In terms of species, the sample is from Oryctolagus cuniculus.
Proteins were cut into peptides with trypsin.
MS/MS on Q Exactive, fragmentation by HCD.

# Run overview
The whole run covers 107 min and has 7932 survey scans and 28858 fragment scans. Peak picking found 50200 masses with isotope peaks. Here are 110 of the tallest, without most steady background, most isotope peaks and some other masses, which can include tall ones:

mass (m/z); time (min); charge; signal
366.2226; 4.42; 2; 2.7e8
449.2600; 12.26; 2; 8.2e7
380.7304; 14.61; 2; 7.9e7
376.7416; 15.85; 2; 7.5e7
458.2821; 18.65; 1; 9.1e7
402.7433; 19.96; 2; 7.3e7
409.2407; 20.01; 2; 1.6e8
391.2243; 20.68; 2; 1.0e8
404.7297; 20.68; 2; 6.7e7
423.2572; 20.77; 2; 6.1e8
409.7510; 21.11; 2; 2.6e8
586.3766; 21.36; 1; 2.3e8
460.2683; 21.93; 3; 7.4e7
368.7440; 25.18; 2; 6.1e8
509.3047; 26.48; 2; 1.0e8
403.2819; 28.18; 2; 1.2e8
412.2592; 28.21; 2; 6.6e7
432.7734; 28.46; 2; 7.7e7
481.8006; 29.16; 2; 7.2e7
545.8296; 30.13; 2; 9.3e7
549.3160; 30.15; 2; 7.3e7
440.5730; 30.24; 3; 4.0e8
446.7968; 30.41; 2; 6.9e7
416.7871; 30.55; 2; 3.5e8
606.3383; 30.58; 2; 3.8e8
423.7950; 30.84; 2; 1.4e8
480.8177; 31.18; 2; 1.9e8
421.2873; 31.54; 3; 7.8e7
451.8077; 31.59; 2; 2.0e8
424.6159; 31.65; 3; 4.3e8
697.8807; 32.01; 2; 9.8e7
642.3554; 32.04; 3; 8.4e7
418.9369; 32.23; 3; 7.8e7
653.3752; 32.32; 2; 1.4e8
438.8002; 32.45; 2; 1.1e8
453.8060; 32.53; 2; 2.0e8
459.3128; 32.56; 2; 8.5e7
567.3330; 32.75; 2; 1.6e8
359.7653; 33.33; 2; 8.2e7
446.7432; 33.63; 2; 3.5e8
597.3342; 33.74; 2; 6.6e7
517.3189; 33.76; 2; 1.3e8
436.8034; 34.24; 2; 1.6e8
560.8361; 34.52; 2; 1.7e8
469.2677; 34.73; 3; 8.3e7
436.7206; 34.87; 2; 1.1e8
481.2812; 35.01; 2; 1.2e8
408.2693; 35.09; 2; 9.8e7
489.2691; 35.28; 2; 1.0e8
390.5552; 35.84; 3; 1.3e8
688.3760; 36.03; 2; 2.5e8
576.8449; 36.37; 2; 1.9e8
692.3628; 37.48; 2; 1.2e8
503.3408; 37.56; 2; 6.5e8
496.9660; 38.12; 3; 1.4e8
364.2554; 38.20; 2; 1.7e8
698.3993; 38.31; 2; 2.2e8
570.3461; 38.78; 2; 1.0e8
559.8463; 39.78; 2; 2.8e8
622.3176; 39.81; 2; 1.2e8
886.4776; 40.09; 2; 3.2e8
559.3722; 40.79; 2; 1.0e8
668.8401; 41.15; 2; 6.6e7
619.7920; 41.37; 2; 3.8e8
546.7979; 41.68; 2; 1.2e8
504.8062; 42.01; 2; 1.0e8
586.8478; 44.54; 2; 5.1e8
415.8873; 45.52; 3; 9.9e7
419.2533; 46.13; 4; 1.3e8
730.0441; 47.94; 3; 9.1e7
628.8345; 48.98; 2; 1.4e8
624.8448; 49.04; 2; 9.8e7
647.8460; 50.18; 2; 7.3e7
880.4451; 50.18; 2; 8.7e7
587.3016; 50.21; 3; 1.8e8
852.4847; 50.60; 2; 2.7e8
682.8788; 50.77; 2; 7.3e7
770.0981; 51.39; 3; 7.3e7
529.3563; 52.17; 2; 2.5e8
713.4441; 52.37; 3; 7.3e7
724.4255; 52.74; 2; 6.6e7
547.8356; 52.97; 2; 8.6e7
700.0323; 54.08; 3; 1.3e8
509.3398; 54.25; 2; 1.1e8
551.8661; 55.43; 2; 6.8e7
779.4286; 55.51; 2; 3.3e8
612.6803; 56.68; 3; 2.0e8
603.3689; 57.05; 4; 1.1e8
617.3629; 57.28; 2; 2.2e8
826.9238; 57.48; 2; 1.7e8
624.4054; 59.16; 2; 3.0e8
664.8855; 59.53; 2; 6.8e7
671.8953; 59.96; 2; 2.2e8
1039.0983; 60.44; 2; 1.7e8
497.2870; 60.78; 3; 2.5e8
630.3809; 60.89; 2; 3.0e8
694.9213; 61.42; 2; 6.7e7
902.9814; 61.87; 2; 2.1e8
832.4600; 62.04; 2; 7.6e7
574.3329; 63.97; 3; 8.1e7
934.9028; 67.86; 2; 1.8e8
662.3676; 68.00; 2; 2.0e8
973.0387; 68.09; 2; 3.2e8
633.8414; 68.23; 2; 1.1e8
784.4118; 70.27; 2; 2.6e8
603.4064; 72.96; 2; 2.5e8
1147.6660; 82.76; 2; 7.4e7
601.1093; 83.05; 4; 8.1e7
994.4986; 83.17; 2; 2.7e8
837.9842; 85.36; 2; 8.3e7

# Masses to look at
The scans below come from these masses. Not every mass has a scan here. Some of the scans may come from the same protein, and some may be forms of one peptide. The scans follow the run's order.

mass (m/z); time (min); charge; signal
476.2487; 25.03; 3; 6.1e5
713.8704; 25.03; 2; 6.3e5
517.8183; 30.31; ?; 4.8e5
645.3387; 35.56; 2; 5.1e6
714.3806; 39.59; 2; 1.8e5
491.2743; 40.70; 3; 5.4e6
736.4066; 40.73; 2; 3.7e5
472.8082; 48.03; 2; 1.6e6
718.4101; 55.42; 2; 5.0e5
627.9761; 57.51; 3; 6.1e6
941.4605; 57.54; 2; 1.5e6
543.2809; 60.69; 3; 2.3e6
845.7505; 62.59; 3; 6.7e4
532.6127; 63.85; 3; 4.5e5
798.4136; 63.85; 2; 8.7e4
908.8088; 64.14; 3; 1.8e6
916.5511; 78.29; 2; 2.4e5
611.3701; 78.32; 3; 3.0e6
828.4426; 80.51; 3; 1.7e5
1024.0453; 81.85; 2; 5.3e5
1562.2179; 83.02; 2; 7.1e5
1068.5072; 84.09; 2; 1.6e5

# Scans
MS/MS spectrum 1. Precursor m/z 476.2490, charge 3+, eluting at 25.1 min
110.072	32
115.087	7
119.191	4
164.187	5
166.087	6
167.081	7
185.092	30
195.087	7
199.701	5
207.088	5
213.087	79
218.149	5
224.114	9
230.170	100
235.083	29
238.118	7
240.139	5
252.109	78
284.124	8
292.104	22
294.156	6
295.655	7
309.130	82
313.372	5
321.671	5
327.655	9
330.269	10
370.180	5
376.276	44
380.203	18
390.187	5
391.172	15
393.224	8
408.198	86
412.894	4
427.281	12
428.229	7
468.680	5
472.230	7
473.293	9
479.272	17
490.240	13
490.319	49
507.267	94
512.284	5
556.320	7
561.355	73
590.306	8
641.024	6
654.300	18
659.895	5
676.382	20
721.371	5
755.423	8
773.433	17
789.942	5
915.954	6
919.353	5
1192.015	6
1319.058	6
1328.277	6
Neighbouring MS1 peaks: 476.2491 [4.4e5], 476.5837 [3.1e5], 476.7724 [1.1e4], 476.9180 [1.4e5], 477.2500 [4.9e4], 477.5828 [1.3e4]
Interpretation: NHGVVM(+15.99)PDANK(+229.16)
Assignment confidence: secure, 99%
Runners-up: none
From: Methylmalonate-semialdehyde/malonate-semialdehyde dehydrogenase [acylating], mitochondrial (ALDH6A1, G1U460)
Marked peaks:
110.072	32	imm H
115.087	7	none
119.191	4	none
164.187	5	none
166.087	6	none
167.081	7	none
185.092	30	internal-PD-CO
195.087	7	internal-HG
199.701	5	none
207.088	5	none
213.087	79	internal-PD
218.149	5	none
224.114	9	a2
230.170	100	tag ion
235.083	29	b2-NH3
238.118	7	none
240.139	5	none
252.109	78	b2
284.124	8	internal-PDA
292.104	22	b3-NH3
294.156	6	internal-HGV
295.655	7	none
309.130	82	b3
313.372	5	none
321.671	5	none
327.655	9	b6²⁺
330.269	10	none
370.180	5	none
376.276	44	y1
380.203	18	a4
390.187	5	b4-H2O
391.172	15	b4-NH3
393.224	8	internal-HGVV
408.198	86	b4
412.894	4	none
427.281	12	none
428.229	7	none
468.680	5	none
472.230	7	none
473.293	9	y2-NH3
479.272	17	a5
490.240	13	b5-NH3
490.319	49	y2
507.267	94	b5
512.284	5	none
556.320	7	none
561.355	73	y3
590.306	8	b6-CH4SO
641.024	6	none
654.300	18	b6
659.895	5	none
676.382	20	y4
721.371	5	none
755.423	8	y5-H2O
773.433	17	y5
789.942	5	none
915.954	6	none
919.353	5	none
1192.015	6	none
1319.058	6	none
1328.277	6	none

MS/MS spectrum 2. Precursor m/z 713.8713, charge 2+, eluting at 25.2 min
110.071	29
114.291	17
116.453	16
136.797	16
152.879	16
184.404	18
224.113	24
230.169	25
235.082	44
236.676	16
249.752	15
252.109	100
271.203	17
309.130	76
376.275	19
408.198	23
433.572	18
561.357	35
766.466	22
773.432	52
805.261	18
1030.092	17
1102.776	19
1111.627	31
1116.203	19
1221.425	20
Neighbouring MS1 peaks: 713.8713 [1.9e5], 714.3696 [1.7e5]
Same neutral mass as scan 1, in a different charge state and at about the same time. Shared peaks include scan 1's b2, b3, b4, y1, y3 and y5.
Interpretation: NHGVVM(+15.99)PDANK(+229.16)
Assignment confidence: secure, 99%
Runners-up: none
From: Methylmalonate-semialdehyde/malonate-semialdehyde dehydrogenase [acylating], mitochondrial (ALDH6A1, G1U460)
Marked peaks:
110.071	29	imm H
114.291	17	none
116.453	16	none
136.797	16	none
152.879	16	none
184.404	18	none
224.113	24	a2
230.169	25	tag ion
235.082	44	b2-NH3
236.676	16	none
249.752	15	none
252.109	100	b2
271.203	17	none
309.130	76	b3
376.275	19	y1
408.198	23	b4
433.572	18	none
561.357	35	y3
766.466	22	none
773.432	52	y5
805.261	18	none
1030.092	17	none
1102.776	19	none
1111.627	31	y9-CH4SO
1116.203	19	none
1221.425	20	none

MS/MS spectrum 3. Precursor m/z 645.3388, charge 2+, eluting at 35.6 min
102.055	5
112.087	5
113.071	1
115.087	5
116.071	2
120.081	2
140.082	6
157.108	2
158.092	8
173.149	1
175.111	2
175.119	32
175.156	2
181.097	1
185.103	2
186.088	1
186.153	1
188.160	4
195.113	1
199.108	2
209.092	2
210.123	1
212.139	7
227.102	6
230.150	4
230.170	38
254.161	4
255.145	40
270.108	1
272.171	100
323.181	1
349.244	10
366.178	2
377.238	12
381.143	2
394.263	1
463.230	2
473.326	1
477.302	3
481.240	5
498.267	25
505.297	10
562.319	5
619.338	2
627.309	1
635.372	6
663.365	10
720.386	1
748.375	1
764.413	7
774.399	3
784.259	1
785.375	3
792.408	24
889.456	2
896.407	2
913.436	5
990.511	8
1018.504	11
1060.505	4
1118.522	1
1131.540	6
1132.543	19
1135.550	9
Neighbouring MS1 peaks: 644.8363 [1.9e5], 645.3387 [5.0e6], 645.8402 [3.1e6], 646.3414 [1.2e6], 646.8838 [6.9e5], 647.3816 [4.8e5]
Interpretation: (+229.16)-FQGTEPEPR
Assignment confidence: secure, 99%
Runners-up: none
From: Sulfurtransferase (G1TED0)
Marked peaks:
102.055	5	imm E
112.087	5	imm R-NH3
113.071	1	none
115.087	5	none
116.071	2	none
120.081	2	imm F
140.082	6	none
157.108	2	y1-H2O
158.092	8	y1-NH3
173.149	1	none
175.111	2	none
175.119	32	y1
175.156	2	none
181.097	1	none
185.103	2	none
186.088	1	internal-QG
186.153	1	none
188.160	4	none
195.113	1	none
199.108	2	internal-EP-CO
209.092	2	internal-EP-H2O
210.123	1	none
212.139	7	none
227.102	6	internal-EP
230.150	4	none
230.170	38	tag ion
254.161	4	y2-H2O
255.145	40	y2-NH3
270.108	1	none
272.171	100	y2
323.181	1	none
349.244	10	a1
366.178	2	none
377.238	12	b1
381.143	2	none
394.263	1	none
463.230	2	none
473.326	1	none
477.302	3	a2
481.240	5	y4-NH3
498.267	25	y4
505.297	10	b2
562.319	5	b3
619.338	2	none
627.309	1	y5
635.372	6	a4
663.365	10	b4
720.386	1	none
748.375	1	none
764.413	7	a5
774.399	3	b5-H2O
784.259	1	none
785.375	3	y7
792.408	24	b5
889.456	2	b6
896.407	2	y8-NH3
913.436	5	y8
990.511	8	a7
1018.504	11	b7
1060.505	4	none
1118.522	1	none
1131.540	6	none
1132.543	19	none
1135.550	9	none

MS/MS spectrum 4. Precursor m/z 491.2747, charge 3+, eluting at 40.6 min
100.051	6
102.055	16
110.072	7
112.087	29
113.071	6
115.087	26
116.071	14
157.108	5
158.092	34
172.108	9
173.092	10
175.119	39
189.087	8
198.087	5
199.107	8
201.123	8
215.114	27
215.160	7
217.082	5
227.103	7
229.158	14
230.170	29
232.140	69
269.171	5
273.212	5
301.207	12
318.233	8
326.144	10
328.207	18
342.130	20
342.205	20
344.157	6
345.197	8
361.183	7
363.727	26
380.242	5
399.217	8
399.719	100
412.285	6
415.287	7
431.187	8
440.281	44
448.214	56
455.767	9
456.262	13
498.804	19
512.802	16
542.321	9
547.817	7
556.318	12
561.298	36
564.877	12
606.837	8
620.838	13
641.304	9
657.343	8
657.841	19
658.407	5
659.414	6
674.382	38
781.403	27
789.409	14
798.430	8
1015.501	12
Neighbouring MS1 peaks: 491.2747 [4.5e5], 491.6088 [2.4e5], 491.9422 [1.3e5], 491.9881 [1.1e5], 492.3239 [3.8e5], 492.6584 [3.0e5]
Interpretation: (+229.16)-ARPEDIISEGR
Assignment confidence: secure, 99%
Runners-up: none
From: Sulfurtransferase (G1TED0)
Marked peaks:
100.051	6	none
102.055	16	imm E
110.072	7	none
112.087	29	imm R-NH3
113.071	6	none
115.087	26	none
116.071	14	none
157.108	5	y1-H2O
158.092	34	y1-NH3
172.108	9	none
173.092	10	none
175.119	39	y1
189.087	8	internal-SE-CO
198.087	5	none
199.107	8	internal-PE-CO
201.123	8	internal-IS
215.114	27	y2-NH3
215.160	7	none
217.082	5	internal-SE
227.103	7	internal-PE
229.158	14	b2²⁺
230.170	29	tag ion
232.140	69	y2
269.171	5	b3-NH3²⁺
273.212	5	a1
301.207	12	b1
318.233	8	none
326.144	10	none
328.207	18	none
342.130	20	internal-PED
342.205	20	b4²⁺
344.157	6	y3-NH3
345.197	8	none
361.183	7	y3
363.727	26	none
380.242	5	none
399.217	8	none
399.719	100	b5²⁺
412.285	6	none
415.287	7	none
431.187	8	y4-NH3
440.281	44	b2-NH3
448.214	56	y4
455.767	9	none
456.262	13	b6²⁺
498.804	19	none
512.802	16	b7²⁺
542.321	9	none
547.817	7	none
556.318	12	b8²⁺
561.298	36	y5
564.877	12	none
606.837	8	none
620.838	13	b9²⁺
641.304	9	none
657.343	8	none
657.841	19	none
658.407	5	none
659.414	6	none
674.382	38	y6
781.403	27	b5-NH3
789.409	14	y7
798.430	8	b5
1015.501	12	y9

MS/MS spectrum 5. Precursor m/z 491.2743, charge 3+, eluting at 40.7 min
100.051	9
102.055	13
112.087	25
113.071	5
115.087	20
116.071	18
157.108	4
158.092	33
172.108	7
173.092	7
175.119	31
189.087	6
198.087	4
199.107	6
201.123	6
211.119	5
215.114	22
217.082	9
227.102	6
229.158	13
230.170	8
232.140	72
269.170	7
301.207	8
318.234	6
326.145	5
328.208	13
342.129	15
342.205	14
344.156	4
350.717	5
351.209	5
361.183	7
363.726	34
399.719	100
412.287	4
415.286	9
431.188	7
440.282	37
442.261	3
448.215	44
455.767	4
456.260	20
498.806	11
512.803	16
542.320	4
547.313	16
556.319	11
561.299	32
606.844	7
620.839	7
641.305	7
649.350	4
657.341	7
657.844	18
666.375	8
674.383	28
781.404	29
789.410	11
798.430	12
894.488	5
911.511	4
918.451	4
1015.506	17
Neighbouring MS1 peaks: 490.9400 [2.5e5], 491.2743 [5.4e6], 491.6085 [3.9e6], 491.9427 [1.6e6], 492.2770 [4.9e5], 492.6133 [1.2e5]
The same precursor as scan 4 and at about the same time. Recurring here: that scan's y1, y2, y3, y4, y5, y6, y7 and y9.
Interpretation: (+229.16)-ARPEDIISEGR
Assignment confidence: secure, 99%
Runners-up: none
From: Sulfurtransferase (G1TED0)
Marked peaks:
100.051	9	none
102.055	13	imm E
112.087	25	imm R-NH3
113.071	5	none
115.087	20	none
116.071	18	none
157.108	4	y1-H2O
158.092	33	y1-NH3
172.108	7	none
173.092	7	none
175.119	31	y1
189.087	6	internal-SE-CO
198.087	4	none
199.107	6	internal-PE-CO
201.123	6	internal-IS
211.119	5	none
215.114	22	y2-NH3
217.082	9	internal-SE
227.102	6	internal-PE
229.158	13	b2²⁺
230.170	8	tag ion
232.140	72	y2
269.170	7	b3-NH3²⁺
301.207	8	b1
318.234	6	none
326.145	5	none
328.208	13	none
342.129	15	internal-PED
342.205	14	b4²⁺
344.156	4	y3-NH3
350.717	5	none
351.209	5	none
361.183	7	y3
363.726	34	none
399.719	100	b5²⁺
412.287	4	none
415.286	9	none
431.188	7	y4-NH3
440.282	37	b2-NH3
442.261	3	none
448.215	44	y4
455.767	4	none
456.260	20	b6²⁺
498.806	11	none
512.803	16	b7²⁺
542.320	4	none
547.313	16	b8-H2O²⁺
556.319	11	b8²⁺
561.299	32	y5
606.844	7	none
620.839	7	b9²⁺
641.305	7	none
649.350	4	b10²⁺
657.341	7	none
657.844	18	none
666.375	8	b4-NH3
674.383	28	y6
781.404	29	b5-NH3
789.410	11	y7
798.430	12	b5
894.488	5	b6-NH3
911.511	4	b6
918.451	4	y8
1015.506	17	y9

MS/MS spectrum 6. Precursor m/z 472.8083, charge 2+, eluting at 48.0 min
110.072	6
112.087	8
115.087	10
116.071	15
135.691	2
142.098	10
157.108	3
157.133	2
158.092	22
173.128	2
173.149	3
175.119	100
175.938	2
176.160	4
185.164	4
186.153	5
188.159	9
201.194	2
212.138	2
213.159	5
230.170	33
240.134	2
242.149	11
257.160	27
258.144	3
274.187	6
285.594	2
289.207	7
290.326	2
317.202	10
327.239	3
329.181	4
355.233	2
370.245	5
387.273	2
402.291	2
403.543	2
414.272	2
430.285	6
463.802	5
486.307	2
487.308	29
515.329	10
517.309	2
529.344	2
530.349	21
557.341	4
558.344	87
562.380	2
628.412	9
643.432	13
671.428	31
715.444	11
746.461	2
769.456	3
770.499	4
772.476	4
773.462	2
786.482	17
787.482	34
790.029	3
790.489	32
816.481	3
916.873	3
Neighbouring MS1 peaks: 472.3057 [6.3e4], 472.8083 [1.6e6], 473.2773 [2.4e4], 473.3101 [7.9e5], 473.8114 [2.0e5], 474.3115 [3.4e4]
Interpretation: (+229.16)-SLGAIVR
Assignment confidence: probable, 90%
Runners-up: (+229.16)-SIGAIVR, outside chance, 5%
Mass alone cannot separate the I and L versions.
From: Peroxisomal multifunctional enzyme type 2 (HSD17B4, G1T060)
Marked peaks for the leading candidate:
110.072	6	none
112.087	8	imm R-NH3
115.087	10	none
116.071	15	none
135.691	2	none
142.098	10	none
157.108	3	y1-H2O
157.133	2	none
158.092	22	y1-NH3
173.128	2	none
173.149	3	none
175.119	100	y1
175.938	2	none
176.160	4	none
185.164	4	internal-IV-CO
186.153	5	none
188.159	9	none
201.194	2	none
212.138	2	none
213.159	5	internal-IV
230.170	33	tag ion
240.134	2	none
242.149	11	internal-LGA
257.160	27	y2-NH3
258.144	3	none
274.187	6	y2
285.594	2	none
289.207	7	a1
290.326	2	none
317.202	10	b1
327.239	3	none
329.181	4	none
355.233	2	internal-LGAI
370.245	5	y3-NH3
387.273	2	y3
402.291	2	a2
403.543	2	none
414.272	2	none
430.285	6	b2
463.802	5	precursor-H2O²⁺
486.307	2	none
487.308	29	b3
515.329	10	y5
517.309	2	none
529.344	2	none
530.349	21	a4
557.341	4	none
558.344	87	b4
562.380	2	none
628.412	9	y6
643.432	13	a5
671.428	31	b5
715.444	11	none
746.461	2	none
769.456	3	none
770.499	4	b6
772.476	4	none
773.462	2	none
786.482	17	none
787.482	34	none
790.029	3	none
790.489	32	none
816.481	3	none
916.873	3	none

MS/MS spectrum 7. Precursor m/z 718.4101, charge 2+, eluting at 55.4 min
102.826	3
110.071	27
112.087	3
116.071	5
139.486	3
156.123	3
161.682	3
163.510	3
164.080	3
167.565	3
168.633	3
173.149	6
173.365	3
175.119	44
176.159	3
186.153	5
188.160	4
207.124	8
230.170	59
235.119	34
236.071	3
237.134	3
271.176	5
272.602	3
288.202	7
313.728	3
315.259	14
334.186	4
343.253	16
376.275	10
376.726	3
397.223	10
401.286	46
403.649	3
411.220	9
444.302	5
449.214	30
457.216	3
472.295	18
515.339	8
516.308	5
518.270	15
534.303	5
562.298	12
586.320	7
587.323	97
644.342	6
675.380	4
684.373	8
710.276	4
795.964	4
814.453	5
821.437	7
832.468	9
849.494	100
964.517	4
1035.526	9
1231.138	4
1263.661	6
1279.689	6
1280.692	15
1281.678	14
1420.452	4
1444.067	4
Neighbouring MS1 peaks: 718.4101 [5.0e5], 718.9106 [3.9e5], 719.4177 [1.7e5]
Interpretation: (+229.16)-LEDPHVDIIR
Assignment confidence: secure, 99%
Runners-up: none
From: Transmembrane protein 43 (TMEM43, G1T0K1)
Marked peaks:
102.826	3	none
110.071	27	imm H
112.087	3	imm R-NH3
116.071	5	none
139.486	3	none
156.123	3	none
161.682	3	none
163.510	3	none
164.080	3	none
167.565	3	none
168.633	3	none
173.149	6	none
173.365	3	none
175.119	44	y1
176.159	3	none
186.153	5	none
188.160	4	none
207.124	8	internal-PH-CO
230.170	59	tag ion
235.119	34	internal-PH
236.071	3	none
237.134	3	internal-HV
271.176	5	y2-NH3
272.602	3	none
288.202	7	y2
313.728	3	none
315.259	14	a1
334.186	4	internal-PHV
343.253	16	b1
376.275	10	none
376.726	3	y6²⁺
397.223	10	none
401.286	46	y3
403.649	3	none
411.220	9	b5²⁺
444.302	5	a2
449.214	30	internal-DPHV
457.216	3	none
472.295	18	b2
515.339	8	none
516.308	5	y4
518.270	15	b7²⁺
534.303	5	none
562.298	12	internal-PHVDI
586.320	7	none
587.323	97	b3
644.342	6	none
675.380	4	internal-PHVDII
684.373	8	b4
710.276	4	none
795.964	4	none
814.453	5	none
821.437	7	b5
832.468	9	y7-NH3
849.494	100	y7
964.517	4	y8
1035.526	9	b7
1231.138	4	none
1263.661	6	none
1279.689	6	none
1280.692	15	none
1281.678	14	none
1420.452	4	none
1444.067	4	none

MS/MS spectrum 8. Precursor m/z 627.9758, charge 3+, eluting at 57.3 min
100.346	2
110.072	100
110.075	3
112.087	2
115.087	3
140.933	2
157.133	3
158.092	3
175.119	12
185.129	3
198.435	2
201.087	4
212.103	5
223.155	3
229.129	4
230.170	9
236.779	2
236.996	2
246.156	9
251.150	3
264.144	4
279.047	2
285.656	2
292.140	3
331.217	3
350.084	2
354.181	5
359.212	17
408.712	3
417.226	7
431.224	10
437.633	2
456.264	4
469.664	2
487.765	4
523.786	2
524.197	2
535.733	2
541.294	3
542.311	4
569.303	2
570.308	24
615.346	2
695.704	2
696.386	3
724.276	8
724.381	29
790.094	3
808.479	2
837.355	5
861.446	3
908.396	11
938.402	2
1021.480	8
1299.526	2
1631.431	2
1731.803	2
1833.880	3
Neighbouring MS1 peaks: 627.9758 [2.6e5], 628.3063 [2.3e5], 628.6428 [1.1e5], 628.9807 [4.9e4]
Interpretation: (+229.16)-EPNPGHLAIAEC(+45.99)EAR
Assignment confidence: secure, 99%
Runners-up: none
From: NAD-dependent protein deacylase sirtuin-5, mitochondrial (SIRT5, A0A5F9CZ57)
Marked peaks:
100.346	2	none
110.072	100	imm H
110.075	3	none
112.087	2	imm R-NH3
115.087	3	none
140.933	2	none
157.133	3	internal-LA-CO
158.092	3	y1-NH3
175.119	12	y1
185.129	3	internal-LA
198.435	2	none
201.087	4	internal-AE
212.103	5	internal-PN
223.155	3	internal-HL-CO
229.129	4	y2-NH3
230.170	9	tag ion
236.779	2	none
236.996	2	none
246.156	9	y2
251.150	3	internal-HL
264.144	4	none
279.047	2	internal-EC(+45.99)
285.656	2	none
292.140	3	internal-PGH
331.217	3	a1
350.084	2	internal-AEC(+45.99)
354.181	5	none
359.212	17	b1
408.712	3	none
417.226	7	none
431.224	10	b6²⁺
437.633	2	none
456.264	4	b2
469.664	2	none
487.765	4	b7²⁺
523.786	2	none
524.197	2	y4
535.733	2	none
541.294	3	none
542.311	4	a3
569.303	2	none
570.308	24	b3
615.346	2	b10²⁺
695.704	2	none
696.386	3	a5
724.276	8	y6
724.381	29	b5
790.094	3	none
808.479	2	none
837.355	5	y7
861.446	3	b6
908.396	11	y8
938.402	2	none
1021.480	8	y9
1299.526	2	none
1631.431	2	none
1731.803	2	none
1833.880	3	none

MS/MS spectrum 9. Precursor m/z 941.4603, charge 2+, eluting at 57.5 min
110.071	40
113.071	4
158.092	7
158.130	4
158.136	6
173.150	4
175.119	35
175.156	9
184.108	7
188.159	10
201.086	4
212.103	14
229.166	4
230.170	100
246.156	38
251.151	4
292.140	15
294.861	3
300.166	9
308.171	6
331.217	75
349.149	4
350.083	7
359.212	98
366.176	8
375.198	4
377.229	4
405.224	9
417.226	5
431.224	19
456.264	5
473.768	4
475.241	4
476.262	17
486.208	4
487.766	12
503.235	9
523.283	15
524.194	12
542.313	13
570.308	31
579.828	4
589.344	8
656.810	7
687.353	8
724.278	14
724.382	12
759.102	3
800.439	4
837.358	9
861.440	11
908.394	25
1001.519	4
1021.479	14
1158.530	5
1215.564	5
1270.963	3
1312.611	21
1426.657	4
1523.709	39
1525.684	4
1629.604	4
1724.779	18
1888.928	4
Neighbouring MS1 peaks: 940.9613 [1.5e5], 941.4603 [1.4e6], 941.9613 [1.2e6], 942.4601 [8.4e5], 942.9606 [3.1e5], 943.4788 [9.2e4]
Same neutral mass as scan 8, at another charge and at about the same time. Shared peaks include that scan's b7²⁺, y1, y2, y4, y6, y7, y8 and y9.
Interpretation: (+229.16)-EPNPGHLAIAEC(+45.99)EAR
Assignment confidence: secure, 99%
Runners-up: none
From: NAD-dependent protein deacylase sirtuin-5, mitochondrial (SIRT5, A0A5F9CZ57)
Marked peaks:
110.071	40	imm H
113.071	4	none
158.092	7	y1-NH3
158.130	4	none
158.136	6	none
173.150	4	none
175.119	35	y1
175.156	9	none
184.108	7	internal-PN-CO
188.159	10	none
201.086	4	internal-AE
212.103	14	internal-PN
229.166	4	none
230.170	100	tag ion
246.156	38	y2
251.151	4	internal-HL
292.140	15	internal-PGH
294.861	3	none
300.166	9	none
308.171	6	internal-GHL
331.217	75	a1
349.149	4	none
350.083	7	internal-AEC(+45.99)
359.212	98	b1
366.176	8	internal-PNPG
375.198	4	y3
377.229	4	none
405.224	9	internal-PGHL
417.226	5	none
431.224	19	none
456.264	5	b2
473.768	4	none
475.241	4	none
476.262	17	internal-PGHLA
486.208	4	none
487.766	12	b7²⁺
503.235	9	internal-PNPGH
523.283	15	b8²⁺
524.194	12	y4
542.313	13	a3
570.308	31	b3
579.828	4	b9²⁺
589.344	8	internal-PGHLAI
656.810	7	y12²⁺
687.353	8	none
724.278	14	y6
724.382	12	b5
759.102	3	none
800.439	4	none
837.358	9	y7
861.440	11	b6
908.394	25	y8
1001.519	4	none
1021.479	14	y9
1158.530	5	y10
1215.564	5	y11
1270.963	3	none
1312.611	21	y12
1426.657	4	y13
1523.709	39	y14
1525.684	4	none
1629.604	4	none
1724.779	18	none
1888.928	4	none

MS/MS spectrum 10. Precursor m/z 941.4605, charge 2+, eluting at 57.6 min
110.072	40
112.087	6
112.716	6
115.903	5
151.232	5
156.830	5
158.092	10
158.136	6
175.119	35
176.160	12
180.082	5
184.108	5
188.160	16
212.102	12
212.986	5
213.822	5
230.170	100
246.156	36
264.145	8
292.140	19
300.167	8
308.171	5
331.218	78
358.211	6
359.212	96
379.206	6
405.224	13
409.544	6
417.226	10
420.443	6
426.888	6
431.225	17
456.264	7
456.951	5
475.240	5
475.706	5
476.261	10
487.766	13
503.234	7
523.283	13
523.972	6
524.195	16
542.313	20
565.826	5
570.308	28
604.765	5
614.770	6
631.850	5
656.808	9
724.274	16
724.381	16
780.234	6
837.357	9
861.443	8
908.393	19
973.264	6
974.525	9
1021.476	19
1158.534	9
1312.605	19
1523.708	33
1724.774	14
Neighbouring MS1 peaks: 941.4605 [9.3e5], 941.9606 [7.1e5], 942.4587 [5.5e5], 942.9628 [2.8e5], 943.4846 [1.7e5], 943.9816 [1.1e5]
The same precursor as scan 9 and at about the same time. The peaks in common include that scan's y6, y7, y8, y9, y10, y12, y12²⁺ and y14.
Interpretation: (+229.16)-EPNPGHLAIAEC(+45.99)EAR
Assignment confidence: secure, 99%
Runners-up: none
From: NAD-dependent protein deacylase sirtuin-5, mitochondrial (SIRT5, A0A5F9CZ57)
Marked peaks:
110.072	40	imm H
112.087	6	imm R-NH3
112.716	6	none
115.903	5	none
151.232	5	none
156.830	5	none
158.092	10	y1-NH3
158.136	6	none
175.119	35	y1
176.160	12	none
180.082	5	none
184.108	5	internal-PN-CO
188.160	16	none
212.102	12	internal-PN
212.986	5	none
213.822	5	none
230.170	100	tag ion
246.156	36	y2
264.145	8	none
292.140	19	internal-PGH
300.167	8	none
308.171	5	internal-GHL
331.218	78	a1
358.211	6	none
359.212	96	b1
379.206	6	internal-GHLA
405.224	13	internal-PGHL
409.544	6	none
417.226	10	none
420.443	6	none
426.888	6	none
431.225	17	none
456.264	7	b2
456.951	5	none
475.240	5	none
475.706	5	none
476.261	10	internal-PGHLA
487.766	13	b7²⁺
503.234	7	internal-PNPGH
523.283	13	b8²⁺
523.972	6	none
524.195	16	y4
542.313	20	a3
565.826	5	none
570.308	28	b3
604.765	5	none
614.770	6	none
631.850	5	none
656.808	9	y12²⁺
724.274	16	y6
724.381	16	b5
780.234	6	none
837.357	9	y7
861.443	8	b6
908.393	19	y8
973.264	6	none
974.525	9	b7
1021.476	19	y9
1158.534	9	y10
1312.605	19	y12
1523.708	33	y14
1724.774	14	none

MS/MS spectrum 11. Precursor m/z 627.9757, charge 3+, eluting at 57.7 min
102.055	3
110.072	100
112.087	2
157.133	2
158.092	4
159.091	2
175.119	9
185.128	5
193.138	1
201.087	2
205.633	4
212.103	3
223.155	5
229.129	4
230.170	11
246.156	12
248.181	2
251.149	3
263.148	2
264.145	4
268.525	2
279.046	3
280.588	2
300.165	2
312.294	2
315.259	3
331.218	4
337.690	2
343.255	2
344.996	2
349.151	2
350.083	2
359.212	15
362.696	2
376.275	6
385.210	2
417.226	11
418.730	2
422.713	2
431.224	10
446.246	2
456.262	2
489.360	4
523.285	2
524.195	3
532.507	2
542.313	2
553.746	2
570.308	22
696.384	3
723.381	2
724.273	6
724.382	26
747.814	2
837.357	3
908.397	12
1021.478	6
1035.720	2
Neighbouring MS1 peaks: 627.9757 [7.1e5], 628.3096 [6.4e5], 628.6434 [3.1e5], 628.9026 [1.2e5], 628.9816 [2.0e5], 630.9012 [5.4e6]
Same precursor as scan 8 and at about the same time. The peaks in common include scan 8's b6²⁺, y1, y2, y4, y6, y7, y8 and y9.
Interpretation: (+229.16)-EPNPGHLAIAEC(+45.99)EAR
Assignment confidence: secure, 99%
Runners-up: none
From: NAD-dependent protein deacylase sirtuin-5, mitochondrial (SIRT5, A0A5F9CZ57)
Marked peaks:
102.055	3	imm E
110.072	100	imm H
112.087	2	imm R-NH3
157.133	2	internal-LA-CO
158.092	4	y1-NH3
159.091	2	none
175.119	9	y1
185.128	5	internal-LA
193.138	1	none
201.087	2	internal-AE
205.633	4	none
212.103	3	internal-PN
223.155	5	internal-HL-CO
229.129	4	y2-NH3
230.170	11	tag ion
246.156	12	y2
248.181	2	none
251.149	3	internal-HL
263.148	2	none
264.145	4	none
268.525	2	none
279.046	3	internal-EC(+45.99)
280.588	2	none
300.165	2	none
312.294	2	none
315.259	3	none
331.218	4	a1
337.690	2	none
343.255	2	none
344.996	2	none
349.151	2	none
350.083	2	internal-AEC(+45.99)
359.212	15	b1
362.696	2	none
376.275	6	none
385.210	2	internal-AIAE
417.226	11	none
418.730	2	none
422.713	2	b6-NH3²⁺
431.224	10	b6²⁺
446.246	2	none
456.262	2	b2
489.360	4	none
523.285	2	b8²⁺
524.195	3	y4
532.507	2	none
542.313	2	a3
553.746	2	none
570.308	22	b3
696.384	3	a5
723.381	2	none
724.273	6	y6
724.382	26	b5
747.814	2	none
837.357	3	y7
908.397	12	y8
1021.478	6	y9
1035.720	2	none

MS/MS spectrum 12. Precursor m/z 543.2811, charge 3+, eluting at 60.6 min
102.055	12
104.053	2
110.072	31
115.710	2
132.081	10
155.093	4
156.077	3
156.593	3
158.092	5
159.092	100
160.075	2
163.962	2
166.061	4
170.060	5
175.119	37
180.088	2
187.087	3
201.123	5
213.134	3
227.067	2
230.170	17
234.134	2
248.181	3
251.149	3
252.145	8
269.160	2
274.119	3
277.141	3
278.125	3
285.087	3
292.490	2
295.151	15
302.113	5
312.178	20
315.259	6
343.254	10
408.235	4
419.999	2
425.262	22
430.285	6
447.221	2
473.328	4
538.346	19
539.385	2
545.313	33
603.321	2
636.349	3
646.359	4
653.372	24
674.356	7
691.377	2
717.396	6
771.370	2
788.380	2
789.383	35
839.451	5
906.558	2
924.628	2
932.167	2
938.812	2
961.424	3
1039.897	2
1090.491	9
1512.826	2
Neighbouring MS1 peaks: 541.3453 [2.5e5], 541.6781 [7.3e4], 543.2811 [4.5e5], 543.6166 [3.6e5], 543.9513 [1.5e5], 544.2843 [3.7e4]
Interpretation: (+229.16)-ISDEDWDIIHR
Assignment confidence: secure, 99%
Runners-up: none
From: Peroxisomal multifunctional enzyme type 2 (HSD17B4, G1T060)
Marked peaks:
102.055	12	imm E
104.053	2	none
110.072	31	imm H
115.710	2	none
132.081	10	none
155.093	4	none
156.077	3	none
156.593	3	y2²⁺
158.092	5	y1-NH3
159.092	100	imm W
160.075	2	none
163.962	2	none
166.061	4	none
170.060	5	none
175.119	37	y1
180.088	2	none
187.087	3	none
201.123	5	none
213.134	3	y3²⁺
227.067	2	none
230.170	17	tag ion
234.134	2	none
248.181	3	none
251.149	3	internal-IH
252.145	8	none
269.160	2	none
274.119	3	internal-DW-CO
277.141	3	none
278.125	3	none
285.087	3	none
292.490	2	none
295.151	15	y2-NH3
302.113	5	internal-DW
312.178	20	y2
315.259	6	a1
343.254	10	b1
408.235	4	y3-NH3
419.999	2	none
425.262	22	y3
430.285	6	b2
447.221	2	none
473.328	4	none
538.346	19	y4
539.385	2	none
545.313	33	b3
603.321	2	none
636.349	3	y5-NH3
646.359	4	a4
653.372	24	y5
674.356	7	b4
691.377	2	none
717.396	6	none
771.370	2	b5-H2O
788.380	2	none
789.383	35	b5
839.451	5	y6
906.558	2	none
924.628	2	none
932.167	2	none
938.812	2	none
961.424	3	none
1039.897	2	none
1090.491	9	b7
1512.826	2	none

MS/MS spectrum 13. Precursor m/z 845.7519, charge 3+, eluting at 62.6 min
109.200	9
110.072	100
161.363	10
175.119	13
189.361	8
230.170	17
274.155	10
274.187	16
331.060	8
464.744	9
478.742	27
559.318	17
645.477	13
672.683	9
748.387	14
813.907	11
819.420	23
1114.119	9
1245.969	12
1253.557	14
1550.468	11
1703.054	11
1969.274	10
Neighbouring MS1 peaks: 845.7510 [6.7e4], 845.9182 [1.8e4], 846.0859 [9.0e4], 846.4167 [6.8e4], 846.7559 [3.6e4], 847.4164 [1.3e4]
Interpretation: (+229.16)-SAWSSAHVQVTDTDFDGVEVR
Assignment confidence: probable, 90%
Runners-up: none
From: Neutral cholesterol ester hydrolase 1 (NCEH1, G1SNQ9)
Marked peaks:
109.200	9	none
110.072	100	imm H
161.363	10	none
175.119	13	y1
189.361	8	none
230.170	17	tag ion
274.155	10	none
274.187	16	y2
331.060	8	none
464.744	9	none
478.742	27	b7²⁺
559.318	17	y5
645.477	13	none
672.683	9	none
748.387	14	b5
813.907	11	none
819.420	23	b6
1114.119	9	none
1245.969	12	none
1253.557	14	y11
1550.468	11	none
1703.054	11	none
1969.274	10	none

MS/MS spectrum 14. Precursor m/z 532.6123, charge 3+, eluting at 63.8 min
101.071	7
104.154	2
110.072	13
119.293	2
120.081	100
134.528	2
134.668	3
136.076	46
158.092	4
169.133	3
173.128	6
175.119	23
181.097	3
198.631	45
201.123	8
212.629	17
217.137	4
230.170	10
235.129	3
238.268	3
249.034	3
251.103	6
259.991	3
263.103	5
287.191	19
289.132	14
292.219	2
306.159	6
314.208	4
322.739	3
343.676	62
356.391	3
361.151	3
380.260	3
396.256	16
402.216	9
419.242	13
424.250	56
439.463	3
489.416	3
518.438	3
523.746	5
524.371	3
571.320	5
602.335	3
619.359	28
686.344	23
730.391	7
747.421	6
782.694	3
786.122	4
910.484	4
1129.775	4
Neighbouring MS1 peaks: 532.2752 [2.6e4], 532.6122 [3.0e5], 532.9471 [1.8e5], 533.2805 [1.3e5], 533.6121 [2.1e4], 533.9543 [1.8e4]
Interpretation: (+229.16)-GHFDYQSLLMR
Assignment confidence: secure, 99%
Runners-up: none
From: Ubiquitin-conjugating enzyme E2 Z (UBE2Z, A0A5F9C9B1)
Marked peaks:
101.071	7	imm Q
104.154	2	none
110.072	13	imm H
119.293	2	none
120.081	100	imm F
134.528	2	none
134.668	3	none
136.076	46	imm Y
158.092	4	y1-NH3
169.133	3	none
173.128	6	internal-SL-CO
175.119	23	y1
181.097	3	none
198.631	45	none
201.123	8	internal-SL
212.629	17	b2²⁺
217.137	4	none
230.170	10	tag ion
235.129	3	none
238.268	3	none
249.034	3	none
251.103	6	none
259.991	3	none
263.103	5	internal-FD
287.191	19	b1
289.132	14	y2-NH3
292.219	2	none
306.159	6	y2
314.208	4	internal-SLL
322.739	3	none
343.676	62	b4²⁺
356.391	3	none
361.151	3	none
380.260	3	none
396.256	16	a2
402.216	9	y3-NH3
419.242	13	y3
424.250	56	b2
439.463	3	none
489.416	3	none
518.438	3	none
523.746	5	b7-H2O²⁺
524.371	3	none
571.320	5	b3
602.335	3	y5-NH3
619.359	28	y5
686.344	23	b4
730.391	7	y6-NH3
747.421	6	y6
782.694	3	none
786.122	4	none
910.484	4	y7
1129.775	4	none

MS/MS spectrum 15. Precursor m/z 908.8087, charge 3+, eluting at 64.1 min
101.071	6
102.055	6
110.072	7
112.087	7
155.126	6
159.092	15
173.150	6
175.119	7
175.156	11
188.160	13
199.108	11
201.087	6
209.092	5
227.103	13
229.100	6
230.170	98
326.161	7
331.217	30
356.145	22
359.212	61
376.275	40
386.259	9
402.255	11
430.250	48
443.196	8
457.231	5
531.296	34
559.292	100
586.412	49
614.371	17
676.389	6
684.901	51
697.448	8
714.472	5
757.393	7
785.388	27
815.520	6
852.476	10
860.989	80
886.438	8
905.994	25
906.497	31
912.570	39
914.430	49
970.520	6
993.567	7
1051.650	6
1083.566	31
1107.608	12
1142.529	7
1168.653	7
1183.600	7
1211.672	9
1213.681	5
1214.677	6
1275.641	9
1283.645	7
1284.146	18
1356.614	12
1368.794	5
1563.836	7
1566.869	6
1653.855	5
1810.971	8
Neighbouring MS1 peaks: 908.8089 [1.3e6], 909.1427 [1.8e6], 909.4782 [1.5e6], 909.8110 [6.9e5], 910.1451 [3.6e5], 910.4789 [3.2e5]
Interpretation: (+229.16)-EAEPEEPMVDNWRPTQPLK(+229.16)
Assignment confidence: secure, 99%
Runners-up: none
From: Carbonic anhydrase 2 (CA2, P00919)
Marked peaks:
101.071	6	imm Q
102.055	6	imm E
110.072	7	none
112.087	7	imm R-NH3
155.126	6	none
159.092	15	imm W
173.150	6	none
175.119	7	none
175.156	11	none
188.160	13	none
199.108	11	internal-PT
201.087	6	internal-AE
209.092	5	internal-EP-H2O
227.103	13	internal-EP
229.100	6	internal-PM
230.170	98	tag ion
326.161	7	none
331.217	30	a1
356.145	22	internal-EPE
359.212	61	b1
376.275	40	y1
386.259	9	none
402.255	11	a2
430.250	48	b2
443.196	8	internal-PMVD
457.231	5	internal-NWR
531.296	34	a3
559.292	100	b3
586.412	49	y3
614.371	17	none
676.389	6	y9-NH3²⁺
684.901	51	y9²⁺
697.448	8	y4-NH3
714.472	5	y4
757.393	7	a5
785.388	27	b5
815.520	6	y5
852.476	10	none
860.989	80	none
886.438	8	a6
905.994	25	y13²⁺
906.497	31	y13²⁺ 13C
912.570	39	y6
914.430	49	b6
970.520	6	y14²⁺
993.567	7	none
1051.650	6	y7-NH3
1083.566	31	y16²⁺
1107.608	12	none
1142.529	7	b8
1168.653	7	none
1183.600	7	y18²⁺
1211.672	9	none
1213.681	5	none
1214.677	6	none
1275.641	9	none
1283.645	7	none
1284.146	18	none
1356.614	12	b10
1368.794	5	y9
1563.836	7	none
1566.869	6	none
1653.855	5	none
1810.971	8	y13

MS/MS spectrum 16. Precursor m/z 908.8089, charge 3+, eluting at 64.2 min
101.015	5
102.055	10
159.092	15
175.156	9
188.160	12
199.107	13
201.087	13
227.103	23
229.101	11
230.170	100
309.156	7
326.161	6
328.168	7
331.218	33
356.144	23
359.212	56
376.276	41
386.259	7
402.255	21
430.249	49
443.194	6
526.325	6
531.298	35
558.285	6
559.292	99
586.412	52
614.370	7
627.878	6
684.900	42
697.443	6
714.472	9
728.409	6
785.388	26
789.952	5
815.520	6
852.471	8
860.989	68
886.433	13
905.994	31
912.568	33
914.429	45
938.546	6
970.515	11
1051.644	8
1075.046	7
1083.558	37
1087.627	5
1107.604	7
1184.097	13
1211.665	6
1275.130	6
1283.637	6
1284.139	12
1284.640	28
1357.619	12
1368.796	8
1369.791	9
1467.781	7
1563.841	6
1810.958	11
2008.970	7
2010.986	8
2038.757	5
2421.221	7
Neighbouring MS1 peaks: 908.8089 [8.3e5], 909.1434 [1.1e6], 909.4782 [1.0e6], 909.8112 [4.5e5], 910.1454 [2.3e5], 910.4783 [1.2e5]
The same precursor as scan 15 and at about the same time. The peaks in common include scan 15's y4, y5, y6, y9, y9²⁺, y13²⁺, y14²⁺ and y16²⁺.
Interpretation: (+229.16)-EAEPEEPMVDNWRPTQPLK(+229.16)
Assignment confidence: secure, 99%
Runners-up: none
From: Carbonic anhydrase 2 (CA2, P00919)
Marked peaks:
101.015	5	none
102.055	10	imm E
159.092	15	imm W
175.156	9	none
188.160	12	none
199.107	13	internal-PT
201.087	13	internal-AE
227.103	23	internal-EP
229.101	11	internal-PM
230.170	100	tag ion
309.156	7	none
326.161	6	none
328.168	7	internal-PMV
331.218	33	a1
356.144	23	internal-EPE
359.212	56	b1
376.276	41	y1
386.259	7	none
402.255	21	a2
430.249	49	b2
443.194	6	internal-PMVD
526.325	6	y7-NH3²⁺
531.298	35	a3
558.285	6	none
559.292	99	b3
586.412	52	y3
614.370	7	none
627.878	6	y8²⁺
684.900	42	y9²⁺
697.443	6	y4-NH3
714.472	9	y4
728.409	6	none
785.388	26	b5
789.952	5	none
815.520	6	y5
852.471	8	none
860.989	68	none
886.433	13	a6
905.994	31	y13²⁺
912.568	33	y6
914.429	45	b6
938.546	6	none
970.515	11	y14²⁺
1051.644	8	y7-NH3
1075.046	7	y16-NH3²⁺
1083.558	37	y16²⁺
1087.627	5	none
1107.604	7	none
1184.097	13	none
1211.665	6	none
1275.130	6	none
1283.637	6	none
1284.139	12	none
1284.640	28	none
1357.619	12	none
1368.796	8	y9
1369.791	9	y9 13C
1467.781	7	none
1563.841	6	none
1810.958	11	none
2008.970	7	none
2010.986	8	none
2038.757	5	none
2421.221	7	none

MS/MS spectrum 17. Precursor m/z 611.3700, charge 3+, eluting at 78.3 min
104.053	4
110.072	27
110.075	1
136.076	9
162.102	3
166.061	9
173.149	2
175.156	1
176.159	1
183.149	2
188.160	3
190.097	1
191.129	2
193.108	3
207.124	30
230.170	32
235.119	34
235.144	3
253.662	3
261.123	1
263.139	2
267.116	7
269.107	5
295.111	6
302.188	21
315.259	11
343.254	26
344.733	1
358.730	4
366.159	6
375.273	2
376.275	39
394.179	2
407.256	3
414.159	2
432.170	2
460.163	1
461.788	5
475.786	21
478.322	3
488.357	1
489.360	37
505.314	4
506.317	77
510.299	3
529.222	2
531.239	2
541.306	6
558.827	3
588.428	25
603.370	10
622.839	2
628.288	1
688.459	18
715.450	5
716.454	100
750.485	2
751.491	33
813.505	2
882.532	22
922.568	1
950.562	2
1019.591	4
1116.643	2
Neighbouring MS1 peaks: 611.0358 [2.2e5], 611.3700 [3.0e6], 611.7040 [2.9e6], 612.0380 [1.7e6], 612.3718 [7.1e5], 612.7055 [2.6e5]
Interpretation: (+229.16)-IYPLPHMYVIK(+229.16)
Assignment confidence: secure, 99%
Runners-up: none
From: Succinate dehydrogenase [ubiquinone] iron-sulfur subunit, mitochondrial (SDHB, Q0QEY9)
Marked peaks:
104.053	4	imm M
110.072	27	imm H
110.075	1	none
136.076	9	imm Y
162.102	3	none
166.061	9	none
173.149	2	none
175.156	1	none
176.159	1	none
183.149	2	none
188.160	3	none
190.097	1	none
191.129	2	none
193.108	3	none
207.124	30	internal-PH-CO
230.170	32	tag ion
235.119	34	internal-PH
235.144	3	internal-YV-CO
253.662	3	none
261.123	1	internal-YP
263.139	2	internal-YV
267.116	7	internal-MY-CO
269.107	5	internal-HM
295.111	6	internal-MY
302.188	21	none
315.259	11	a1
343.254	26	b1
344.733	1	none
358.730	4	none
366.159	6	internal-PHM
375.273	2	none
376.275	39	y1
394.179	2	internal-MYV
407.256	3	none
414.159	2	none
432.170	2	internal-HMY
460.163	1	none
461.788	5	none
475.786	21	b6²⁺
478.322	3	a2
488.357	1	none
489.360	37	y2
505.314	4	none
506.317	77	b2
510.299	3	y6²⁺
529.222	2	internal-PHMY
531.239	2	internal-HMYV
541.306	6	b7²⁺
558.827	3	y7²⁺
588.428	25	y3
603.370	10	b3
622.839	2	b8²⁺
628.288	1	internal-PHMYV
688.459	18	a4
715.450	5	none
716.454	100	b4
750.485	2	none
751.491	33	y4
813.505	2	b5
882.532	22	y5
922.568	1	a6
950.562	2	b6
1019.591	4	y6
1116.643	2	y7

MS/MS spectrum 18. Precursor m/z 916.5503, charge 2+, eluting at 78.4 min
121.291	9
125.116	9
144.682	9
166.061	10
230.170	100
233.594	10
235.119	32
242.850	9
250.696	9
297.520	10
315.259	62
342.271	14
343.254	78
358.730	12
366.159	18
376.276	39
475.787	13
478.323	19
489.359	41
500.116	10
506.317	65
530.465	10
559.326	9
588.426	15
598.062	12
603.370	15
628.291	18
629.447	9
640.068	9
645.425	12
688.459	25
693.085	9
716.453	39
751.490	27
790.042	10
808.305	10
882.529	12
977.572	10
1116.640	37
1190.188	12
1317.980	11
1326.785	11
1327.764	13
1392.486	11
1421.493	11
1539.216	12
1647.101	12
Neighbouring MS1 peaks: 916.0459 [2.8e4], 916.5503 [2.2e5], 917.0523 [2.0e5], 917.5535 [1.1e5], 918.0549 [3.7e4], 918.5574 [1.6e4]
Same neutral mass as scan 17, in a different charge state and at about the same time. Shared peaks include scan 17's b4, b6²⁺, y1, y2, y3, y4, y5 and y7.
Interpretation: (+229.16)-IYPLPHMYVIK(+229.16)
Assignment confidence: secure, 99%
Runners-up: none
From: Succinate dehydrogenase [ubiquinone] iron-sulfur subunit, mitochondrial (SDHB, Q0QEY9)
Marked peaks:
121.291	9	none
125.116	9	none
144.682	9	none
166.061	10	none
230.170	100	tag ion
233.594	10	none
235.119	32	internal-PH
242.850	9	none
250.696	9	none
297.520	10	none
315.259	62	a1
342.271	14	none
343.254	78	b1
358.730	12	none
366.159	18	internal-PHM
376.276	39	y1
475.787	13	b6²⁺
478.323	19	a2
489.359	41	y2
500.116	10	none
506.317	65	b2
530.465	10	none
559.326	9	none
588.426	15	y3
598.062	12	none
603.370	15	b3
628.291	18	internal-PHMYV
629.447	9	none
640.068	9	none
645.425	12	none
688.459	25	a4
693.085	9	none
716.453	39	b4
751.490	27	y4
790.042	10	none
808.305	10	none
882.529	12	y5
977.572	10	none
1116.640	37	y7
1190.188	12	none
1317.980	11	none
1326.785	11	y9
1327.764	13	none
1392.486	11	none
1421.493	11	none
1539.216	12	none
1647.101	12	none

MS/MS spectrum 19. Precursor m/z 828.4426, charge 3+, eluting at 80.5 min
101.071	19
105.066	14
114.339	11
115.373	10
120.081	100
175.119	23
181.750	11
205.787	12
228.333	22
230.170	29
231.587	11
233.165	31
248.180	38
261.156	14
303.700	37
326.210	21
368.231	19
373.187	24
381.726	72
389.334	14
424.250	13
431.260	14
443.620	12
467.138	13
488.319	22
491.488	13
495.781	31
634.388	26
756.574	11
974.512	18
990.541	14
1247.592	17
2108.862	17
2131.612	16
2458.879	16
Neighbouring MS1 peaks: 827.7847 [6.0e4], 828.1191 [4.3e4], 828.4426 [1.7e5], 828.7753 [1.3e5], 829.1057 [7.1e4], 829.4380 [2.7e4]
Interpretation: (+229.16)-HGPIQVEFVSADLEEDIISR
Assignment confidence: secure, 99%
Runners-up: none
From: protein-tyrosine-phosphatase (PTPRM, A0A5F9DC92)
Marked peaks:
101.071	19	imm Q
105.066	14	none
114.339	11	none
115.373	10	none
120.081	100	imm F
175.119	23	y1
181.750	11	none
205.787	12	none
228.333	22	none
230.170	29	tag ion
231.587	11	none
233.165	31	none
248.180	38	none
261.156	14	b3²⁺
303.700	37	none
326.210	21	none
368.231	19	none
373.187	24	none
381.726	72	b5²⁺
389.334	14	none
424.250	13	b2
431.260	14	b6²⁺
443.620	12	none
467.138	13	none
488.319	22	y4
491.488	13	none
495.781	31	b7²⁺
634.388	26	b4
756.574	11	none
974.512	18	y8
990.541	14	none
1247.592	17	none
2108.862	17	none
2131.612	16	none
2458.879	16	none

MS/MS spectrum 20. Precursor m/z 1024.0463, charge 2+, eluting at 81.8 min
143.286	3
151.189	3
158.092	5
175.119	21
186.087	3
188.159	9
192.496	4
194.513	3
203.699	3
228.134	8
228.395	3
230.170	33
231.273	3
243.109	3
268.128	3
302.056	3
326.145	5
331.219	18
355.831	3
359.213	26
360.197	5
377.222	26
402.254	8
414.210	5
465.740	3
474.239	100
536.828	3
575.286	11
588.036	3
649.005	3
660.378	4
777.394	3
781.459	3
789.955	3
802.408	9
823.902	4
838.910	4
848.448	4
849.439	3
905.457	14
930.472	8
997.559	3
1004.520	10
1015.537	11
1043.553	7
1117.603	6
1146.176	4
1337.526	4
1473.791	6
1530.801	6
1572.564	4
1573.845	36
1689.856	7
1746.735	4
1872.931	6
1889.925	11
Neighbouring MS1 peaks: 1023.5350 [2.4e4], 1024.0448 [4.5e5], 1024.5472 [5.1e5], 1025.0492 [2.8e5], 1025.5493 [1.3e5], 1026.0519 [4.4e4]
Interpretation: (+229.16)-EN(+0.98)TLNQLVGAAFGAAGQR
Assignment confidence: secure, 99%
Runners-up: none
From: Methylmalonate-semialdehyde/malonate-semialdehyde dehydrogenase [acylating], mitochondrial (ALDH6A1, G1U460)
Marked peaks:
143.286	3	none
151.189	3	none
158.092	5	y1-NH3
175.119	21	y1
186.087	3	internal-GQ
188.159	9	none
192.496	4	none
194.513	3	none
203.699	3	none
228.134	8	internal-LN
228.395	3	none
230.170	33	tag ion
231.273	3	none
243.109	3	internal-NQ
268.128	3	none
302.056	3	none
326.145	5	none
331.219	18	a1
355.831	3	none
359.213	26	b1
360.197	5	y3
377.222	26	none
402.254	8	none
414.210	5	y4-NH3
465.740	3	none
474.239	100	b2
536.828	3	none
575.286	11	b3
588.036	3	none
649.005	3	none
660.378	4	none
777.394	3	y8
781.459	3	none
789.955	3	none
802.408	9	b5
823.902	4	none
838.910	4	none
848.448	4	y9
849.439	3	none
905.457	14	y10
930.472	8	b6
997.559	3	none
1004.520	10	y11
1015.537	11	precursor-NH3²⁺
1043.553	7	b7
1117.603	6	y12
1146.176	4	none
1337.526	4	none
1473.791	6	none
1530.801	6	none
1572.564	4	none
1573.845	36	y16
1689.856	7	none
1746.735	4	none
1872.931	6	none
1889.925	11	none

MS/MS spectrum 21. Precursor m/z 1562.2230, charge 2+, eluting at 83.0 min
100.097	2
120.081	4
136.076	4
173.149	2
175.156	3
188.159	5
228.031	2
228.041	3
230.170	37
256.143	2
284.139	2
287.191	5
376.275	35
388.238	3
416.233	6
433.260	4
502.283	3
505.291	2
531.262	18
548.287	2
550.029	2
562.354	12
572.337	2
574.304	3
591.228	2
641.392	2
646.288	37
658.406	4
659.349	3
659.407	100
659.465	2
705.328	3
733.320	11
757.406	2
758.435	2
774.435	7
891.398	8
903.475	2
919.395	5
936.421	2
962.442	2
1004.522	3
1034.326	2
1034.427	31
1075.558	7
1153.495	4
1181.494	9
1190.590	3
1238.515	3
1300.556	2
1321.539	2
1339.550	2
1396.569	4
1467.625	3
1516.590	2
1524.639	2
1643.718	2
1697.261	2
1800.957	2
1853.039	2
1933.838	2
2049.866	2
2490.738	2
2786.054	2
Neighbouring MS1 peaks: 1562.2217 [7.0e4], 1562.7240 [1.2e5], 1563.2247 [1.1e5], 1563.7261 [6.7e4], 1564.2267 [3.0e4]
Interpretation: (+229.16)-GEDDSWDFGTGAGFYVDATEDPWK(+229.16)
Assignment confidence: secure, 99%
Runners-up: none
From: S-formylglutathione hydrolase (ESD, A0A5F9CIR3)
Marked peaks:
100.097	2	none
120.081	4	imm F
136.076	4	imm Y
173.149	2	none
175.156	3	none
188.159	5	none
228.031	2	none
228.041	3	none
230.170	37	tag ion
256.143	2	internal-PW-CO
284.139	2	internal-PW
287.191	5	b1
376.275	35	y1
388.238	3	a2
416.233	6	b2
433.260	4	none
502.283	3	none
505.291	2	none
531.262	18	b3
548.287	2	none
550.029	2	none
562.354	12	y2
572.337	2	none
574.304	3	none
591.228	2	none
641.392	2	y3-H2O
646.288	37	b4
658.406	4	none
659.349	3	none
659.407	100	y3
659.465	2	none
705.328	3	a5
733.320	11	b5
757.406	2	y4-NH3
758.435	2	none
774.435	7	y4
891.398	8	a6
903.475	2	y5
919.395	5	b6
936.421	2	none
962.442	2	none
1004.522	3	y6
1034.326	2	none
1034.427	31	b7
1075.558	7	y7
1153.495	4	a8
1181.494	9	b8
1190.590	3	y8
1238.515	3	b9
1300.556	2	none
1321.539	2	b10-H2O
1339.550	2	b10
1396.569	4	b11
1467.625	3	b12
1516.590	2	none
1524.639	2	b13
1643.718	2	none
1697.261	2	none
1800.957	2	none
1853.039	2	none
1933.838	2	b16
2049.866	2	none
2490.738	2	none
2786.054	2	none

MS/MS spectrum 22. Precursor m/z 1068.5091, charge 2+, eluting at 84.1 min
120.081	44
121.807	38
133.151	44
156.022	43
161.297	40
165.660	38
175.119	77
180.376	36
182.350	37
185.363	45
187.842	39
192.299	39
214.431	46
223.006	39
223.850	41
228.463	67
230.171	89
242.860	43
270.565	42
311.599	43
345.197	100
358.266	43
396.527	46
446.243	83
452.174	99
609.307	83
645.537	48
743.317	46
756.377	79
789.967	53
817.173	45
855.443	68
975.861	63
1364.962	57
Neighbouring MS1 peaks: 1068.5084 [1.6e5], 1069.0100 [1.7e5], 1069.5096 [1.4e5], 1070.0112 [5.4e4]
Interpretation: (+229.16)-DTYFVTGIVSWGEGC(+45.99)AR
Assignment confidence: probable, 90%
Runners-up: none
From: Coagulation factor X (F10, O19045)
Marked peaks:
120.081	44	imm F
121.807	38	none
133.151	44	none
156.022	43	none
161.297	40	none
165.660	38	none
175.119	77	y1
180.376	36	none
182.350	37	none
185.363	45	none
187.842	39	none
192.299	39	none
214.431	46	none
223.006	39	none
223.850	41	none
228.463	67	none
230.171	89	tag ion
242.860	43	none
270.565	42	none
311.599	43	none
345.197	100	b1
358.266	43	none
396.527	46	none
446.243	83	b2
452.174	99	y4
609.307	83	b3
645.537	48	none
743.317	46	none
756.377	79	b4
789.967	53	none
817.173	45	none
855.443	68	b5
975.861	63	none
1364.962	57	none

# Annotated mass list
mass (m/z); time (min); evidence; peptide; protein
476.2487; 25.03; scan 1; NHGVVM(+15.99)PDANK(+229.16); ALDH6A1
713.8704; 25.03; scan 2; NHGVVM(+15.99)PDANK(+229.16); ALDH6A1
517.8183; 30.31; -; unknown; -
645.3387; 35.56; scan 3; (+229.16)-FQGTEPEPR; Sulfurtransferase (G1TED0)
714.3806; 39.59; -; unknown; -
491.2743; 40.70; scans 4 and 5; (+229.16)-ARPEDIISEGR; Sulfurtransferase (G1TED0)
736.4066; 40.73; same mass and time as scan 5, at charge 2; (+229.16)-ARPEDIISEGR; Sulfurtransferase (G1TED0)
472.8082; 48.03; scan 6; (+229.16)-SLGAIVR; HSD17B4
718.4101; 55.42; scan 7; (+229.16)-LEDPHVDIIR; TMEM43
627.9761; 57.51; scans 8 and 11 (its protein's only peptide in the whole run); (+229.16)-EPNPGHLAIAEC(+45.99)EAR; SIRT5 (rests on one peptide)
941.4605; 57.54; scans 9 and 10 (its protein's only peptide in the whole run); (+229.16)-EPNPGHLAIAEC(+45.99)EAR; SIRT5 (rests on one peptide)
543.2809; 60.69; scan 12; (+229.16)-ISDEDWDIIHR; HSD17B4
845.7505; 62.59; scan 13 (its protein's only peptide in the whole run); (+229.16)-SAWSSAHVQVTDTDFDGVEVR; NCEH1 (rests on one peptide)
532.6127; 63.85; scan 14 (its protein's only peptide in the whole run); (+229.16)-GHFDYQSLLMR; UBE2Z (rests on one peptide)
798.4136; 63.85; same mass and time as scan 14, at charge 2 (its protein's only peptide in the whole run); (+229.16)-GHFDYQSLLMR; UBE2Z (rests on one peptide)
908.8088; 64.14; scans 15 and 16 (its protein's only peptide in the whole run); (+229.16)-EAEPEEPMVDNWRPTQPLK(+229.16); CA2 (rests on one peptide)
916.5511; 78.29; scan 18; (+229.16)-IYPLPHMYVIK(+229.16); SDHB
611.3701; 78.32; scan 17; (+229.16)-IYPLPHMYVIK(+229.16); SDHB
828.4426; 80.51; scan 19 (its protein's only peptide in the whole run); (+229.16)-HGPIQVEFVSADLEEDIISR; PTPRM (rests on one peptide)
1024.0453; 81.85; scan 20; (+229.16)-EN(+0.98)TLNQLVGAAFGAAGQR; ALDH6A1
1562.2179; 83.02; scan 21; (+229.16)-GEDDSWDFGTGAGFYVDATEDPWK(+229.16); ESD
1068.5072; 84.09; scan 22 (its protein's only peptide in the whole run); (+229.16)-DTYFVTGIVSWGEGC(+45.99)AR; F10 (rests on one peptide)

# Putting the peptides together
- Scans 1, 2 and 20: 2 peptides of Methylmalonate-semialdehyde/malonate-semialdehyde dehydrogenase [acylating], mitochondrial (ALDH6A1, G1U460). These scans cover residues 286-314 of its 533 residues.
- Scans 3, 4 and 5: 2 peptides of Sulfurtransferase (G1TED0). These scans cover residues 424-432 and 518-528 of its 532 residues.
- Scans 6 and 12: 2 peptides of Peroxisomal multifunctional enzyme type 2 (HSD17B4, G1T060). These scans cover residues 111-121 and 252-258 of its 741 residues.